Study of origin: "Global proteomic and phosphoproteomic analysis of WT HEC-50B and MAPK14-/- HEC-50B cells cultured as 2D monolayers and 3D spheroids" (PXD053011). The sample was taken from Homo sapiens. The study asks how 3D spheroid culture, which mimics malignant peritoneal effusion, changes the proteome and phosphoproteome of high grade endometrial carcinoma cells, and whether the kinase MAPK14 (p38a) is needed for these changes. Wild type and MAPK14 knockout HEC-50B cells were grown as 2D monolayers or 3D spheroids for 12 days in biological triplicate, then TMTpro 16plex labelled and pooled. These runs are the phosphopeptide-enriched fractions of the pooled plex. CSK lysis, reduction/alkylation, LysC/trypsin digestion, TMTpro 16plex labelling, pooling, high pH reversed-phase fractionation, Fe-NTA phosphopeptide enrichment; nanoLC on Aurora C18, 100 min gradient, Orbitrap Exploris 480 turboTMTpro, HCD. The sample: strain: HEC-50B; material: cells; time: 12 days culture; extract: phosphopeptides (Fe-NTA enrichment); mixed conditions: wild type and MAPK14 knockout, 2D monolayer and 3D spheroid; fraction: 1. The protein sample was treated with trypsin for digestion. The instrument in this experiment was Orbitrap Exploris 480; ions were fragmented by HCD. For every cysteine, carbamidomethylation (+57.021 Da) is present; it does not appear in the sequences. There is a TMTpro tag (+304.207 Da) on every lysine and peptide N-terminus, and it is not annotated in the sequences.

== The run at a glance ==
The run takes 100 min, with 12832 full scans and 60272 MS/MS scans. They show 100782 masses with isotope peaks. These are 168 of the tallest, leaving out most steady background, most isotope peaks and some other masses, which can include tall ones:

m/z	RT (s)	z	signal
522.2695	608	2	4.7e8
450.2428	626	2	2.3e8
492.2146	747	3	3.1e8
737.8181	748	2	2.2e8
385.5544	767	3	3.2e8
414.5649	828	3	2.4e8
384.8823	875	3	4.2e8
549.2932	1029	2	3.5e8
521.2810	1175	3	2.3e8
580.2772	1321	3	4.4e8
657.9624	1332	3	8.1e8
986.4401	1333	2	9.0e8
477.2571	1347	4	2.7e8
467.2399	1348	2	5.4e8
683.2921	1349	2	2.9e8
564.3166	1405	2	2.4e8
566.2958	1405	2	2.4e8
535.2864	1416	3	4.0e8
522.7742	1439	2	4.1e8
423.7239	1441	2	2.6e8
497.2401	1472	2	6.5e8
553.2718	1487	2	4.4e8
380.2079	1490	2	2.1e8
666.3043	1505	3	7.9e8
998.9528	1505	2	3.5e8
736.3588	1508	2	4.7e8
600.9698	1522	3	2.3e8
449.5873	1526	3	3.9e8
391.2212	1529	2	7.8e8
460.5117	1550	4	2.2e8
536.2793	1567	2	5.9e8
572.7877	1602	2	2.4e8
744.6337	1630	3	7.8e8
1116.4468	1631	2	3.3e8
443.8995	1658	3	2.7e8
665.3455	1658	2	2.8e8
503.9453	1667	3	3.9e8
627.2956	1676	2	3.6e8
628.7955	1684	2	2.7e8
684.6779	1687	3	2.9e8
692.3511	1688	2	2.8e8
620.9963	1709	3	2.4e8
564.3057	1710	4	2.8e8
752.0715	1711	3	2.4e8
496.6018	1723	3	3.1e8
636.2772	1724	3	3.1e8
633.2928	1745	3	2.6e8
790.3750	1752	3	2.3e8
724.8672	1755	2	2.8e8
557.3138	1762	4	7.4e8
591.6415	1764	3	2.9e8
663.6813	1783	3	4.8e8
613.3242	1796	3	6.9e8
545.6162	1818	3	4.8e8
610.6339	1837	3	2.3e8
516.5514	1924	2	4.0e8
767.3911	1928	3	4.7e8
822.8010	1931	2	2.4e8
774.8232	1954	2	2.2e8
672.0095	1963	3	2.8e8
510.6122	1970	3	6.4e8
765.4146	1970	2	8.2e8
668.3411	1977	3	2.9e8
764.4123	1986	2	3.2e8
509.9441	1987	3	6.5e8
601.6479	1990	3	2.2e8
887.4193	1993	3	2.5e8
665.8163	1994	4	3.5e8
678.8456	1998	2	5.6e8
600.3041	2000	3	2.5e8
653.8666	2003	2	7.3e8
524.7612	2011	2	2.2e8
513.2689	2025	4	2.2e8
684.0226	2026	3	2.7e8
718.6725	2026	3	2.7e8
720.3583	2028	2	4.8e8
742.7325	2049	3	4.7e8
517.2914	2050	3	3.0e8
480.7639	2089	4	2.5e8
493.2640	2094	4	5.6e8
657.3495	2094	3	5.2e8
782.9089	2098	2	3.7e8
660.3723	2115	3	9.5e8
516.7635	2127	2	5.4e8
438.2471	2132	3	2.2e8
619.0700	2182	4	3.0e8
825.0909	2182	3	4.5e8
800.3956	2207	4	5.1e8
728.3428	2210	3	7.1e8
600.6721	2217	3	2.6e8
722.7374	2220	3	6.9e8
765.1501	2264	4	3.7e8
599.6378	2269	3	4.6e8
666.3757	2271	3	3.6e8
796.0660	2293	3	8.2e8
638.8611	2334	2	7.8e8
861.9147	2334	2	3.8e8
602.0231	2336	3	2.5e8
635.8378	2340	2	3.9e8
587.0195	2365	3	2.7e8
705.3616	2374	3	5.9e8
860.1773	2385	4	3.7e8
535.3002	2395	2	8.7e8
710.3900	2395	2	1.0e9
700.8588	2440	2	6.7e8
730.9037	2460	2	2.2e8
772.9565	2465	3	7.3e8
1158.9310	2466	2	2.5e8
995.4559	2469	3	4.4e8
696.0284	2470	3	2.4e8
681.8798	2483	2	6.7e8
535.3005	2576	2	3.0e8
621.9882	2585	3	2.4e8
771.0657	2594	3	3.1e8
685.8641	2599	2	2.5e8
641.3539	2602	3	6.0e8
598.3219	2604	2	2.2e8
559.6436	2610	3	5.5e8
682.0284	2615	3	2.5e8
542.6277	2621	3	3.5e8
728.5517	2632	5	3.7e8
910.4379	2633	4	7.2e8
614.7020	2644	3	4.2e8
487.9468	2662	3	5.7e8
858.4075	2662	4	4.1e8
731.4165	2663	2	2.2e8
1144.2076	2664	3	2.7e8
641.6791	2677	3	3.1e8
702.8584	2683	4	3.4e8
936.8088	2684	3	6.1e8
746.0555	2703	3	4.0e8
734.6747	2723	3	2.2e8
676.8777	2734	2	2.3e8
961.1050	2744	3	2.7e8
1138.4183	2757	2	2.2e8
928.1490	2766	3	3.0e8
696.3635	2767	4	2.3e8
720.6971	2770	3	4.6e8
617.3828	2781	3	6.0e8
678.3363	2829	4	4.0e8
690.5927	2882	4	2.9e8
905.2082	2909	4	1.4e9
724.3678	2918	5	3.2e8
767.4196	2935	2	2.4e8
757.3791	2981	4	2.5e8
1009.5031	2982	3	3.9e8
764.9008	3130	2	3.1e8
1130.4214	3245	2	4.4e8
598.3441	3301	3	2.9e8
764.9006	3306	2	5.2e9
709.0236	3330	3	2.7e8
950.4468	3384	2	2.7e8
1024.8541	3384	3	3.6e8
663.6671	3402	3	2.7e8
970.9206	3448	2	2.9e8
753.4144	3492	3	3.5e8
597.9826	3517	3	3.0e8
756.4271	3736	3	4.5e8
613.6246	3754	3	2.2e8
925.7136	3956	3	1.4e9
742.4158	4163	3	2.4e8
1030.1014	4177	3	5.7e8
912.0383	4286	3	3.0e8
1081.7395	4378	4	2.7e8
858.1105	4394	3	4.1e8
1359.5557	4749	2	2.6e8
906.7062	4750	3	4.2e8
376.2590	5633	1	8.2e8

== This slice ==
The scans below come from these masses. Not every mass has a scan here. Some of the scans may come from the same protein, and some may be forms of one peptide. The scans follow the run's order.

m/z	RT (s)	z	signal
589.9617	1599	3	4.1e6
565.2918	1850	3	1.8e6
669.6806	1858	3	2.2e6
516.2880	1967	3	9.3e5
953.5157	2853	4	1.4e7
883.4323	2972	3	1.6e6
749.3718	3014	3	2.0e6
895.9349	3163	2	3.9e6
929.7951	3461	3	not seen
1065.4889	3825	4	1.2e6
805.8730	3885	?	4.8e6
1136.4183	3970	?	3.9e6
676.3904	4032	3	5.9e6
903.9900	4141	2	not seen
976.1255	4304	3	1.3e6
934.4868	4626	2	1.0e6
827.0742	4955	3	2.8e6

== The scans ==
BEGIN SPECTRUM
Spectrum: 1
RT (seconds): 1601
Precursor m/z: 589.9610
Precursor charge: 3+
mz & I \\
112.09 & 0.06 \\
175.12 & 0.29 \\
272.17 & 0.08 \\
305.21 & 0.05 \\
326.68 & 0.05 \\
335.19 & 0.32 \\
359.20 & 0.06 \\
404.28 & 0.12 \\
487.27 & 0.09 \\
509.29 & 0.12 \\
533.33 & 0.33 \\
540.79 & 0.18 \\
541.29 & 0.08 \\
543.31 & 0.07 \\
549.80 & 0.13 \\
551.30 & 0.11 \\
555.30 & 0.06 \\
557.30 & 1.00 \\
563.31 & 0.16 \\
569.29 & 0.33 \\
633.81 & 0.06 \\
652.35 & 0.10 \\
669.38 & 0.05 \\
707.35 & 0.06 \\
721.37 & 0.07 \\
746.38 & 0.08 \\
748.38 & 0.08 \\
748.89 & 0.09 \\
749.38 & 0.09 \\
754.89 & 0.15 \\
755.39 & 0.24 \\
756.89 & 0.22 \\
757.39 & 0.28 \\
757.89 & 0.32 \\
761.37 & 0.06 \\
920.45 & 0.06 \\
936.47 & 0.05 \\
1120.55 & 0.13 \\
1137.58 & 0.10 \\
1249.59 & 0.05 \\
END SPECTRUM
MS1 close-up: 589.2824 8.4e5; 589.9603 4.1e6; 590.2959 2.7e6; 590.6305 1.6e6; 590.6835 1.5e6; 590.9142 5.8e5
Likeliest peptide: VEPSSQS(ph)PGRSPR
Match confidence: 0.70
Lower-ranked matches: VEPS(ph)SQSPGRSPR - 0.15; VEPSS(ph)QSPGRSPR - 0.10
The peaks do not settle the modification site.
From: ELKS/Rab6-interacting/CAST family member 1 (ERC1, Q8IUD2)
Annotation (first sequence):
557.30 precursor-H3PO4(3+)
569.29 y11-H3PO4(2+)
533.33 b2
335.19 y6(2+)
175.12 y1
404.28 b1
652.35 y6-NH3
1137.58 y11-H3PO4
272.17 y2
633.81 y12-H3PO4(2+)
359.20 y3
112.09 R-NH3 immonium
555.30 y5-NH3
669.38 y6
305.21 whole tag
326.68 y6-NH3(2+)

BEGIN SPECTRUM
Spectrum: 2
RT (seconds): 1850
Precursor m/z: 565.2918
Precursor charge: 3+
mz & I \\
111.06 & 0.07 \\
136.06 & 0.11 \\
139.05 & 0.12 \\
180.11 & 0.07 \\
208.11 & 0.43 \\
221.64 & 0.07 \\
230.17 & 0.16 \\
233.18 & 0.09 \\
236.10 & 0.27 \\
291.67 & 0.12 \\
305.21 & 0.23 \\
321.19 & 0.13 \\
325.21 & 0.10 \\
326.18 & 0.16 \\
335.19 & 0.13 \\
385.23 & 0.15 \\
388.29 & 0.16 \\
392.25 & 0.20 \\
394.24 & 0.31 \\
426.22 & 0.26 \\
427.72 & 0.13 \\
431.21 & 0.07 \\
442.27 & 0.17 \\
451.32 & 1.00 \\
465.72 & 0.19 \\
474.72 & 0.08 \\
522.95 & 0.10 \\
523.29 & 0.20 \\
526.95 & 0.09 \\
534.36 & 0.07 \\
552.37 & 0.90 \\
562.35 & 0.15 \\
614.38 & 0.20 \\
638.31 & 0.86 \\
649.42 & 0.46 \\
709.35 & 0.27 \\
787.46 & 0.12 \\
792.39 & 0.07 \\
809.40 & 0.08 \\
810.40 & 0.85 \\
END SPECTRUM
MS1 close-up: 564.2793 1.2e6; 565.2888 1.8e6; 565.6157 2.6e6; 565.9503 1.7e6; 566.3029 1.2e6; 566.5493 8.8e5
Likeliest peptide: HAS(ph)SANQYK
Match confidence: 0.90
Lower-ranked matches: HASS(ph)ANQYK - 0.05
The peaks do not settle the modification site.
From: Actin filament-associated protein 1-like 1 (AFAP1L1, Q8TED9)
Annotation (first sequence):
451.32 y1
305.21 whole tag
614.38 y2
442.27 b1
335.19 b4-H3PO4(2+)
427.72 b6-H3PO4(2+)
291.67 b3-H3PO4(2+)
221.64 b1(2+)

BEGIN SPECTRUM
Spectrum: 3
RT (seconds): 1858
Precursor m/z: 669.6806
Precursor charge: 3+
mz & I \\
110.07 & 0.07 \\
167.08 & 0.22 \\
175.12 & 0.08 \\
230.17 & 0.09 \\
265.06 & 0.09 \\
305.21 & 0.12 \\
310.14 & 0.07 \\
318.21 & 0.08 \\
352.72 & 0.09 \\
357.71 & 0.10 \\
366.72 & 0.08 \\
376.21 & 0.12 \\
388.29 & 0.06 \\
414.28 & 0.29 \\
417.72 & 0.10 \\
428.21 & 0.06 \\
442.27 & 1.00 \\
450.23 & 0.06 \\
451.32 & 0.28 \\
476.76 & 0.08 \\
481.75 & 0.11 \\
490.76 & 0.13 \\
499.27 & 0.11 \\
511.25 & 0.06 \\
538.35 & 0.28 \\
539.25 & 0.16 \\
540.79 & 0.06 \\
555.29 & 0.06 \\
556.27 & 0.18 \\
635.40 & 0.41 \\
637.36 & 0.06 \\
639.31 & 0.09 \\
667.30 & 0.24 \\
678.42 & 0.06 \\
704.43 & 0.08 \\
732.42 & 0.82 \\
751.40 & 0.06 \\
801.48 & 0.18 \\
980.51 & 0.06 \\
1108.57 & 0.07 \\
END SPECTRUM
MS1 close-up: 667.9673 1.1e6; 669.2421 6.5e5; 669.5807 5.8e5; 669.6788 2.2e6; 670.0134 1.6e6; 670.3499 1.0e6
Likeliest peptide: HPPDTQQPS(ph)PSK
Match confidence: 0.99
Lower-ranked matches: n/a
From: Tensin-3 (TNS3, Q68CZ2)
Annotation:
442.27 b1
635.40 y3
414.28 a1
451.32 y1
538.35 y2
667.30 internal PPDTQQ
801.48 y5-H3PO4
539.25 internal PPDTQ
490.76 b6(2+)
376.21 b4(2+)
305.21 whole tag
481.75 b6-H2O(2+)
417.72 b5-H2O(2+)
265.06 internal PS(ph)
352.72 y4-H3PO4(2+)
704.43 y4-H3PO4
318.21 y3(2+)
110.07 H immonium
310.14 internal PPD
1108.57 b7
980.51 b6
450.23 y5(2+)
751.40 b4

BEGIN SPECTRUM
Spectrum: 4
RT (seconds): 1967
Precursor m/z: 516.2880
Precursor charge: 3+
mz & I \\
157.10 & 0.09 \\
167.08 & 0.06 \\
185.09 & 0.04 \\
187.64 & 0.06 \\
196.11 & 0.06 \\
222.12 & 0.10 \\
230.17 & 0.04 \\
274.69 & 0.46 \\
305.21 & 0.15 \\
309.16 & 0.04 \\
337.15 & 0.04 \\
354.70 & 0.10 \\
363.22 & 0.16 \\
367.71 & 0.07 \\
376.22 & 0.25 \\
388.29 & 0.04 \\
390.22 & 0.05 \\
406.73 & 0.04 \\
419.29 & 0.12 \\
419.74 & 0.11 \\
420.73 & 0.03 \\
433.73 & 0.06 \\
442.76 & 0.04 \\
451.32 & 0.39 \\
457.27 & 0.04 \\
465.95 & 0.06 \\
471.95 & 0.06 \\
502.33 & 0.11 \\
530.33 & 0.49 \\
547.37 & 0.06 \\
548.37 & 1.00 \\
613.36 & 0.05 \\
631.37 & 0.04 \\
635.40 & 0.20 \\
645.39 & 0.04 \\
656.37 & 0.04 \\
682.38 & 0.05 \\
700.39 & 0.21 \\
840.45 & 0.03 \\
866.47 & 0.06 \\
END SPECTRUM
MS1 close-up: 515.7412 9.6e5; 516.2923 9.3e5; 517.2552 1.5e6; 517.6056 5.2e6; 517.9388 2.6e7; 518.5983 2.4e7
Likeliest peptide: QPTVAGAS(ph)K
Match confidence: 0.50
Lower-ranked matches: n/a
From: Glutamate receptor ionotropic, NMDA 2B (GRIN2B, Q13224), if the peptide is right
Annotation:
530.33 b2
451.32 y1
305.21 whole tag
502.33 a2
613.36 b3-H2O
631.37 b3

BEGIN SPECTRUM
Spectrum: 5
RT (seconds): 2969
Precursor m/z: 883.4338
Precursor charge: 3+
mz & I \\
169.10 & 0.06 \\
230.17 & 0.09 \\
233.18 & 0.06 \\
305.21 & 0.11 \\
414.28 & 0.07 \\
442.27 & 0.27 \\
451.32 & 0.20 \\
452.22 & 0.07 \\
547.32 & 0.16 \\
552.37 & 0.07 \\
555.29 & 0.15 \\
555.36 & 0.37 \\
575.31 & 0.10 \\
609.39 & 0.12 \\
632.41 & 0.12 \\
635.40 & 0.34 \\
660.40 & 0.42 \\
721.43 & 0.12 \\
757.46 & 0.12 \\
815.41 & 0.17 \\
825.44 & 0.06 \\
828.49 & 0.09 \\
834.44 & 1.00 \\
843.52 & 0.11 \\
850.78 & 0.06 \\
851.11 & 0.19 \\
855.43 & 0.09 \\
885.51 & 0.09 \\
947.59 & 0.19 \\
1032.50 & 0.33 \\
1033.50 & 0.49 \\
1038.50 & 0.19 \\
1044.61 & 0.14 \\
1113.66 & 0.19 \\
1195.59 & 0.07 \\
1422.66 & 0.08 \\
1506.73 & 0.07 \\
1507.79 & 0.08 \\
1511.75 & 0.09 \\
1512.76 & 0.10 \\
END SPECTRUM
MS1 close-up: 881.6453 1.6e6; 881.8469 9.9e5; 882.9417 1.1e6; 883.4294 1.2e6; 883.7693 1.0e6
Likeliest peptide: unknown

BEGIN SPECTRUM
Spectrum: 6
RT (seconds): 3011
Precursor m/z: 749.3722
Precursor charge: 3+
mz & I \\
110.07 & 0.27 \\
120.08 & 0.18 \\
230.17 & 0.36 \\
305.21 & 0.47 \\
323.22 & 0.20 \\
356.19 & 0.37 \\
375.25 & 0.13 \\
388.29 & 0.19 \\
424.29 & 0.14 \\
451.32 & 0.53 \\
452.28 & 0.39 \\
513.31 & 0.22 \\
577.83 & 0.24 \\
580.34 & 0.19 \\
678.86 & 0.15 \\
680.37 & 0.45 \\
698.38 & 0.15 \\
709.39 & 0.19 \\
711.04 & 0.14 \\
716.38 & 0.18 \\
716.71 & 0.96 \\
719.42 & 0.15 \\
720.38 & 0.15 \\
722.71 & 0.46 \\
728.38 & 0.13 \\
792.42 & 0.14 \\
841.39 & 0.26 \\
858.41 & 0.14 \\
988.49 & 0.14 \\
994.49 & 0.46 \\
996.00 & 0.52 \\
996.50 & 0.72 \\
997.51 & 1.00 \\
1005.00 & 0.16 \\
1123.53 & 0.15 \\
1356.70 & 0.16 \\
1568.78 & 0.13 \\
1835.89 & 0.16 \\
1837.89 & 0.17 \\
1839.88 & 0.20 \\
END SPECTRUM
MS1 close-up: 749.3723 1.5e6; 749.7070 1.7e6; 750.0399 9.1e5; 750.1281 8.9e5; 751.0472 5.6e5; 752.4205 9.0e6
Likeliest peptide: FQET(ph)SDEFEAARK
Match confidence: 0.95
Lower-ranked matches: n/a
From: Structural maintenance of chromosomes protein 1A (SMC1A, Q14683)
Annotation:
716.71 precursor-H3PO4(3+)
451.32 y1
305.21 whole tag
452.28 b1
577.83 y7(2+)
513.31 y6(2+)
709.39 b3
580.34 b2
120.08 F immonium
1356.70 y9
720.38 y10-H3PO4(2+)
1123.53 b7-H3PO4
678.86 y9(2+)
792.42 b4-H3PO4
424.29 a1
1568.78 y11-H3PO4
375.25 y4(2+)

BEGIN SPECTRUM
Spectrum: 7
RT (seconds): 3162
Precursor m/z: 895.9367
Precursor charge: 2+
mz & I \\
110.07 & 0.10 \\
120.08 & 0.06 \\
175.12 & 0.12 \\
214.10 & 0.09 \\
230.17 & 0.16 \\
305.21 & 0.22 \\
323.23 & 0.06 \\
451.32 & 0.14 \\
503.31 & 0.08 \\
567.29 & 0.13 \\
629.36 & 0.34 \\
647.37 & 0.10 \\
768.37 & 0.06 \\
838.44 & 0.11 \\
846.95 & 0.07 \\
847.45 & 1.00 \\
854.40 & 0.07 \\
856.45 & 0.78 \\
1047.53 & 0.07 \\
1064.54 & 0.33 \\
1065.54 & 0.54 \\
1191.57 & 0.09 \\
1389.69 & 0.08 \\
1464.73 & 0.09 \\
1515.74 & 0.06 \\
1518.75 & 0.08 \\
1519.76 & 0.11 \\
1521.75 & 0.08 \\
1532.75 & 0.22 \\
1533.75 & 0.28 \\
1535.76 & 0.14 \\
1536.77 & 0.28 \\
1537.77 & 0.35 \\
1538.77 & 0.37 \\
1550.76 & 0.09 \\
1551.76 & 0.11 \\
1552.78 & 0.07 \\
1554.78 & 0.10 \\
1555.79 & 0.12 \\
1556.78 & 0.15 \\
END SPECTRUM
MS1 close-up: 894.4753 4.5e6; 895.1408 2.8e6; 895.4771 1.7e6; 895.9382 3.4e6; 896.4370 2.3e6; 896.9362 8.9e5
Likeliest peptide: PTGS(ph)PLSAEFSGTR
Match confidence: 0.90
Lower-ranked matches: n/a
From: Tensin-3 (TNS3, Q68CZ2)
Annotation:
629.36 b4-H3PO4
1064.54 y10
305.21 whole tag
567.29 y5
175.12 y1
503.31 b2
846.95 precursor-H3PO4(2+)
854.40 y8
120.08 F immonium

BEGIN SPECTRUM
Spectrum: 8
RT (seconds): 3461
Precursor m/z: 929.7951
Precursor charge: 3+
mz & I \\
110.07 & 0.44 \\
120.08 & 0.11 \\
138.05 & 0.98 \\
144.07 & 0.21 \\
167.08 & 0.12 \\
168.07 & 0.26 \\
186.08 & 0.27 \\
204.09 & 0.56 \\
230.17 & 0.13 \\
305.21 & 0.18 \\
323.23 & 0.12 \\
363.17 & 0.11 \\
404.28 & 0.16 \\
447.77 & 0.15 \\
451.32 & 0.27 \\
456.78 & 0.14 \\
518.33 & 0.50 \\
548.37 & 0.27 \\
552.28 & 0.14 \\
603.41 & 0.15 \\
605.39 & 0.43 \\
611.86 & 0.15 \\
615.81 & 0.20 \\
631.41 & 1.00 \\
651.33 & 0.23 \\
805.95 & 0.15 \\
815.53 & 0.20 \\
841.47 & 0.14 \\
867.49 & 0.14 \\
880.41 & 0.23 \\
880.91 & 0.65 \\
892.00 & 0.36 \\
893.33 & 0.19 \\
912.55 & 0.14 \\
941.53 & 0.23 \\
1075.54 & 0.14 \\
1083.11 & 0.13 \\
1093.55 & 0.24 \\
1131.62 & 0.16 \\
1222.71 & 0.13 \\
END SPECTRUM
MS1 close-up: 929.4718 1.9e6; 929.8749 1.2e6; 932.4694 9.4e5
Likeliest peptide: SCPETLTHAVGMSES(ph)PIGPK picked at isotope +1
Match confidence: 0.80
Lower-ranked matches: SCPETLTHAVGMS(ph)ESPIGPK picked at isotope +1 - 0.10
The peaks do not settle the modification site.
From: Tensin-3 (TNS3, Q68CZ2)
Annotation (first sequence):
110.07 H immonium
605.39 y3
548.37 y2
451.32 y1
1093.55 b7
651.33 b9(2+)
815.53 y5
615.81 b8(2+)
305.21 whole tag
552.28 b2
1075.54 b7-H2O

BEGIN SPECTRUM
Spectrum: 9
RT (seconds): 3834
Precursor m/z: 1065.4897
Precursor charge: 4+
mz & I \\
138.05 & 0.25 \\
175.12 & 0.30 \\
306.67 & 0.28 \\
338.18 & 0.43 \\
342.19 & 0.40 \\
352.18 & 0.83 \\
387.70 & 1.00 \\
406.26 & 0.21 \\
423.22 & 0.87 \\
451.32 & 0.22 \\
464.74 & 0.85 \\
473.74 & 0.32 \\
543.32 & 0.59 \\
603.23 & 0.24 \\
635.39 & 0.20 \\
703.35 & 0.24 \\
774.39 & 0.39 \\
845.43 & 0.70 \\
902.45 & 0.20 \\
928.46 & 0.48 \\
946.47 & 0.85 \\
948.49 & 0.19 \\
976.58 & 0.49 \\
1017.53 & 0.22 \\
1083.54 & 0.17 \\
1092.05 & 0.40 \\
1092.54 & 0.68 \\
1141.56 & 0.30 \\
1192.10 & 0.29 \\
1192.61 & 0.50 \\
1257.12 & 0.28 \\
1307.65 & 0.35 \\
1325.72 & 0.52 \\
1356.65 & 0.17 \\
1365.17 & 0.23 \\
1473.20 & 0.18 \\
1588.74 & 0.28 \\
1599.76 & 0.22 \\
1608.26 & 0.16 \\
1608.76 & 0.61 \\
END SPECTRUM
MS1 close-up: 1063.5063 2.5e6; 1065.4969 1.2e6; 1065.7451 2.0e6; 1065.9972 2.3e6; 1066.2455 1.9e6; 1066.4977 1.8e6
Likeliest peptide: THCAATPSSSEDTETVSNSSEGRAS(ph)PHDVLETIFVR
Match confidence: 0.55
Lower-ranked matches: THCAATPSSSEDTETVSNS(ph)SEGRASPHDVLETIFVR - 0.10; THCAATPSSSEDTETVSNSS(ph)EGRASPHDVLETIFVR - 0.10; THCAATPSSSEDTETVS(ph)NSSEGRASPHDVLETIFVR - 0.10
The peaks do not settle the modification site.
From: Autophagy-related protein 13 (ATG13, O75143)
Annotation (first sequence):
387.70 b4(2+)
423.22 b5(2+)
946.47 b6
464.74 b6-H2O(2+)
352.18 b3(2+)
845.43 b5
1092.54 y20-H3PO4(2+)+i
543.32 b2
1325.72 y11
1192.61 y22-H3PO4(2+)+i
976.58 y8
928.46 b6-H2O
1092.05 y20-H3PO4(2+)
774.39 b4
473.74 b6(2+)
175.12 y1
1192.10 y22-H3PO4(2+)
703.35 b3
603.23 internal PSSSED
406.26 b1
635.39 y5
1608.26 y30-H3PO4(2+)

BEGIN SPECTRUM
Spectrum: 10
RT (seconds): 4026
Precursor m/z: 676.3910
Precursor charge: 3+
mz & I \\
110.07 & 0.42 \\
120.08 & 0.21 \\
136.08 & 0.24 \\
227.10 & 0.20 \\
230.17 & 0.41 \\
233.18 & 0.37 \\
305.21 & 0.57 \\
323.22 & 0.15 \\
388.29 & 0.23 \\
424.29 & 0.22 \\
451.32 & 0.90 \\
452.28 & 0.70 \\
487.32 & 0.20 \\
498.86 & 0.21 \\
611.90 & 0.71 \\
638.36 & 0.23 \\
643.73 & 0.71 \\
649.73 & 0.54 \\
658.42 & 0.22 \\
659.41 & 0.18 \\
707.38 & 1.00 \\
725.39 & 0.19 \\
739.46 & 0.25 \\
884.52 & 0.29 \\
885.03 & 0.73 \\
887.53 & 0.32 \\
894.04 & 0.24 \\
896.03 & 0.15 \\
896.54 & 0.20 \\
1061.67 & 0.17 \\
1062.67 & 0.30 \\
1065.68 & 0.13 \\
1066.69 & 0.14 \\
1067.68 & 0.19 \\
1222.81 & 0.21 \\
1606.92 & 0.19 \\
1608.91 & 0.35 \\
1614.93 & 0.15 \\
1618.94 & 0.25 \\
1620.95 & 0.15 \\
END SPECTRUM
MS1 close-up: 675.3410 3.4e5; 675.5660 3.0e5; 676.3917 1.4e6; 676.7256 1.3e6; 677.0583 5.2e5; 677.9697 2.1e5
Likeliest peptide: FWS(ph)PELKK
Match confidence: 0.99
Lower-ranked matches: n/a
From: ELKS/Rab6-interacting/CAST family member 1 (ERC1, Q8IUD2) (or a close relative)
Annotation:
707.38 b3-H3PO4
451.32 y1
643.73 precursor-H3PO4(3+)
611.90 y5(2+)
452.28 b1
305.21 whole tag
739.46 y7-H3PO4(2+)
638.36 b2
424.29 a1
1222.81 y5
498.86 y3(2+)
120.08 F immonium
227.10 internal PE

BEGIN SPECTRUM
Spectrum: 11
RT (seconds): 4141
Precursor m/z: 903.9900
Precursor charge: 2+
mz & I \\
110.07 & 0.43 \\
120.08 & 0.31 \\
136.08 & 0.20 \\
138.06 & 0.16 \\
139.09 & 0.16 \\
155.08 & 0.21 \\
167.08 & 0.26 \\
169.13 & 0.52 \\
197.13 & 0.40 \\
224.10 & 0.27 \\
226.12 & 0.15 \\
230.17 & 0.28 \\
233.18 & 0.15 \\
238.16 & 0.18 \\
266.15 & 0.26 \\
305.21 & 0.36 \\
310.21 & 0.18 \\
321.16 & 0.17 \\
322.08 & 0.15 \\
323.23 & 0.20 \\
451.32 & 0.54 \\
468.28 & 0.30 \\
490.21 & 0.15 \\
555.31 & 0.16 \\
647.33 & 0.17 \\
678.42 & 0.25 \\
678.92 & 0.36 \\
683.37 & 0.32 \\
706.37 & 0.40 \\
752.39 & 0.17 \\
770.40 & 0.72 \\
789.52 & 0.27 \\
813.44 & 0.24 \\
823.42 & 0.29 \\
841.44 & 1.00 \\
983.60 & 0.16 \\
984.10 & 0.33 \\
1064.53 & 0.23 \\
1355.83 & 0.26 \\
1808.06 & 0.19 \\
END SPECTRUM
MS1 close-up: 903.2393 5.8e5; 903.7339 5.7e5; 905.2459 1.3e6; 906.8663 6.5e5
Likeliest peptide: YSQSDLEQTK
Match confidence: 0.60
Lower-ranked matches: n/a
From: Structural maintenance of chromosomes protein 1A (SMC1A, Q14683), if the peptide is right
Annotation:
770.40 b4
451.32 y1
305.21 whole tag
683.37 b3
468.28 b1
136.08 Y immonium
752.39 b4-H2O
555.31 b2

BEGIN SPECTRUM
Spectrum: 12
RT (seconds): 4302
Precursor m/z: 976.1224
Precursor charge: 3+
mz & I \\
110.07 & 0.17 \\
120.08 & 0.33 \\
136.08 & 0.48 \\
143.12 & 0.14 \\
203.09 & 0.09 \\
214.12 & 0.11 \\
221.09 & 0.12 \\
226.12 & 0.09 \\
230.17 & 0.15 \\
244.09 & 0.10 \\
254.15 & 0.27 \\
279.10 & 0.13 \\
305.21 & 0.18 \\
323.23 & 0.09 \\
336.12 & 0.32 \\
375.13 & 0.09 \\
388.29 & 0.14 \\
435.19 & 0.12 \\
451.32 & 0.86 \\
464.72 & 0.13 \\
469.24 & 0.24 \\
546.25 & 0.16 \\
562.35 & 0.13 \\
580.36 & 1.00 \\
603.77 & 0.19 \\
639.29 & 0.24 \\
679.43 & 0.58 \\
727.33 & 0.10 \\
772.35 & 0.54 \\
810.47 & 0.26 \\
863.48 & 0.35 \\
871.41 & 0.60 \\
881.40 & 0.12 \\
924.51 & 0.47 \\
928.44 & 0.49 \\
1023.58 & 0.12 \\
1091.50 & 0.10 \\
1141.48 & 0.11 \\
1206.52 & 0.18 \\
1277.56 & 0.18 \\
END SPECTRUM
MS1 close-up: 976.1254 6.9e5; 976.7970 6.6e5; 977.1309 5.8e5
Likeliest peptide: unknown

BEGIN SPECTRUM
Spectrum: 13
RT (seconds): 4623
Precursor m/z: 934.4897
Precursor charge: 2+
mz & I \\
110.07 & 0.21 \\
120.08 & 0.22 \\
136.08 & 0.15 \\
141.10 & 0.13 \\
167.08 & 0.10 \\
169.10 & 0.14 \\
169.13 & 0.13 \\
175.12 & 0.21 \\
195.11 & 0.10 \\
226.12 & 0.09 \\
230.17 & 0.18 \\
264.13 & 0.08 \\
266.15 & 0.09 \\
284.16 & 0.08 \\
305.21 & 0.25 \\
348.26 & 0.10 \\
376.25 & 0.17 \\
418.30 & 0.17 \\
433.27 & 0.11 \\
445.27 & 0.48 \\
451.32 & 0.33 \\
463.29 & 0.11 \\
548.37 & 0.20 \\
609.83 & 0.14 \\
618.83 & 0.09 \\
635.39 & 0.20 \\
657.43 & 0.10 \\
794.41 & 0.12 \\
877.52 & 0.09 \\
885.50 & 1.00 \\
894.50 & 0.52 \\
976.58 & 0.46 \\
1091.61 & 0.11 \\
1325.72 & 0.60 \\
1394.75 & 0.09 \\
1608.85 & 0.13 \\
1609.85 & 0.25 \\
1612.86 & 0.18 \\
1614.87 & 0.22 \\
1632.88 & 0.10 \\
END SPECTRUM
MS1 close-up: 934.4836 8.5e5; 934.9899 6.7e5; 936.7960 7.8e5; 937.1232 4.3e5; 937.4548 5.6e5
Likeliest peptide: AS(ph)PHDVLETIFVR
Match confidence: 0.99
Lower-ranked matches: n/a
From: Autophagy-related protein 13 (ATG13, O75143)
Annotation:
885.50 precursor-H3PO4(2+)
1325.72 y11
445.27 b2-H3PO4
976.58 y8
305.21 whole tag
120.08 F immonium
175.12 y1
110.07 H immonium
635.39 y5
376.25 b1
794.41 b5-H3PO4
1091.61 y9
348.26 a1
618.83 b9-H3PO4(2+)
877.52 y7
1394.75 y12-H3PO4

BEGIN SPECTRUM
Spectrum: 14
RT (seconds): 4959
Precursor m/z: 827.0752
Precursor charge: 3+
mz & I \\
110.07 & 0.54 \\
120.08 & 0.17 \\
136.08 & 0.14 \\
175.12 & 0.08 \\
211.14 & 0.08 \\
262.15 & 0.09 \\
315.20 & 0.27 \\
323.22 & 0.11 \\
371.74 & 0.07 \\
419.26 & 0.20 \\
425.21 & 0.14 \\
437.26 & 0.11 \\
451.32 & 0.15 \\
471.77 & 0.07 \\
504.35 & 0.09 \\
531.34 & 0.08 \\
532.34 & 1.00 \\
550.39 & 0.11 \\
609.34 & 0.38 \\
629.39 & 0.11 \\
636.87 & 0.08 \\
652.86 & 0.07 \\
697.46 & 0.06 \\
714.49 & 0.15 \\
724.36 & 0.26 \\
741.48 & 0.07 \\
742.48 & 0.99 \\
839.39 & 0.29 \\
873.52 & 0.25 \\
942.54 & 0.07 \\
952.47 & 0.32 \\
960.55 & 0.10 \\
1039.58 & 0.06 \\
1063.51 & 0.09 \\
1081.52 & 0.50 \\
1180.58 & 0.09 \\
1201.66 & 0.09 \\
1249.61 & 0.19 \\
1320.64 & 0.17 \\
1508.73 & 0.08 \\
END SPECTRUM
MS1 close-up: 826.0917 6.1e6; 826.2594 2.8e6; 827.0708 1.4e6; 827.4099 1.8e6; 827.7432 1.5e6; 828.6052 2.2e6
Likeliest peptide: NLPIMSTAS(ph)VEIDDALYSR
Match confidence: 0.95
Lower-ranked matches: n/a
From: Ubiquitin-like modifier-activating enzyme 6 (UBA6, A0AVT1)
Annotation:
532.34 b2
742.48 b4
1081.52 y9
609.34 y5
952.47 y8
839.39 y7
724.36 y6
873.52 b5
419.26 b1
1249.61 y11-H3PO4
1320.64 y12-H3PO4
714.49 a4
136.08 Y immonium
425.21 y3
629.39 b3
960.55 b6
504.35 a2
1201.66 b9-H3PO4
1180.58 y10
262.15 y2
1063.51 y9-H2O
1508.73 y14-H3PO4
175.12 y1
211.14 internal LP
942.54 b6-H2O

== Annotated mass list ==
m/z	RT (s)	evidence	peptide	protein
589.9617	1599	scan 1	VEPSSQS(ph)PGRSPR (site uncertain)	ERC1
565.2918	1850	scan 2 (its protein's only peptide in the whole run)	HAS(ph)SANQYK (site uncertain)	AFAP1L1 (rests on one peptide)
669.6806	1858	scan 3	HPPDTQQPS(ph)PSK	TNS3
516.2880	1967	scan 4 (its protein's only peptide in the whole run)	QPTVAGAS(ph)K (uncertain)	GRIN2B, if the peptide is right (rests on one peptide)
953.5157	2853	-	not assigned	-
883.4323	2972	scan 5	not assigned	-
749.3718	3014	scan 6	FQET(ph)SDEFEAARK	SMC1A
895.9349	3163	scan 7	PTGS(ph)PLSAEFSGTR	TNS3
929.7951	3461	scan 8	SCPETLTHAVGMSES(ph)PIGPK picked at isotope +1 (site uncertain)	TNS3
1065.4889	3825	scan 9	THCAATPSSSEDTETVSNSSEGRAS(ph)PHDVLETIFVR (site uncertain)	ATG13
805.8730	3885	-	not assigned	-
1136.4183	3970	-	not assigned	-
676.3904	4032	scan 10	FWS(ph)PELKK	ERC1 (or a close relative)
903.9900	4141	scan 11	YSQSDLEQTK (uncertain)	SMC1A, if the peptide is right
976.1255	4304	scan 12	not assigned	-
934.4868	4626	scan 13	AS(ph)PHDVLETIFVR	ATG13
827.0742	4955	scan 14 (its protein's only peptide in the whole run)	NLPIMSTAS(ph)VEIDDALYSR	UBA6 (rests on one peptide)

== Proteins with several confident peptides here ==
- Scans 1 and 10: 2 peptides of ELKS/Rab6-interacting/CAST family member 1 (ERC1, Q8IUD2). These scans cover residues 11-23 and 189-196 of its 1116 residues. 1 of the peptides could also come from a close relative.
- Scans 3, 7 and 8: 3 peptides of Tensin-3 (TNS3, Q68CZ2). These scans cover residues 652-663, 887-906 and 966-979 of its 1445 residues.
- Scans 9 and 13: 2 peptides of Autophagy-related protein 13 (ATG13, O75143). These scans cover residues 337-372 of its 517 residues.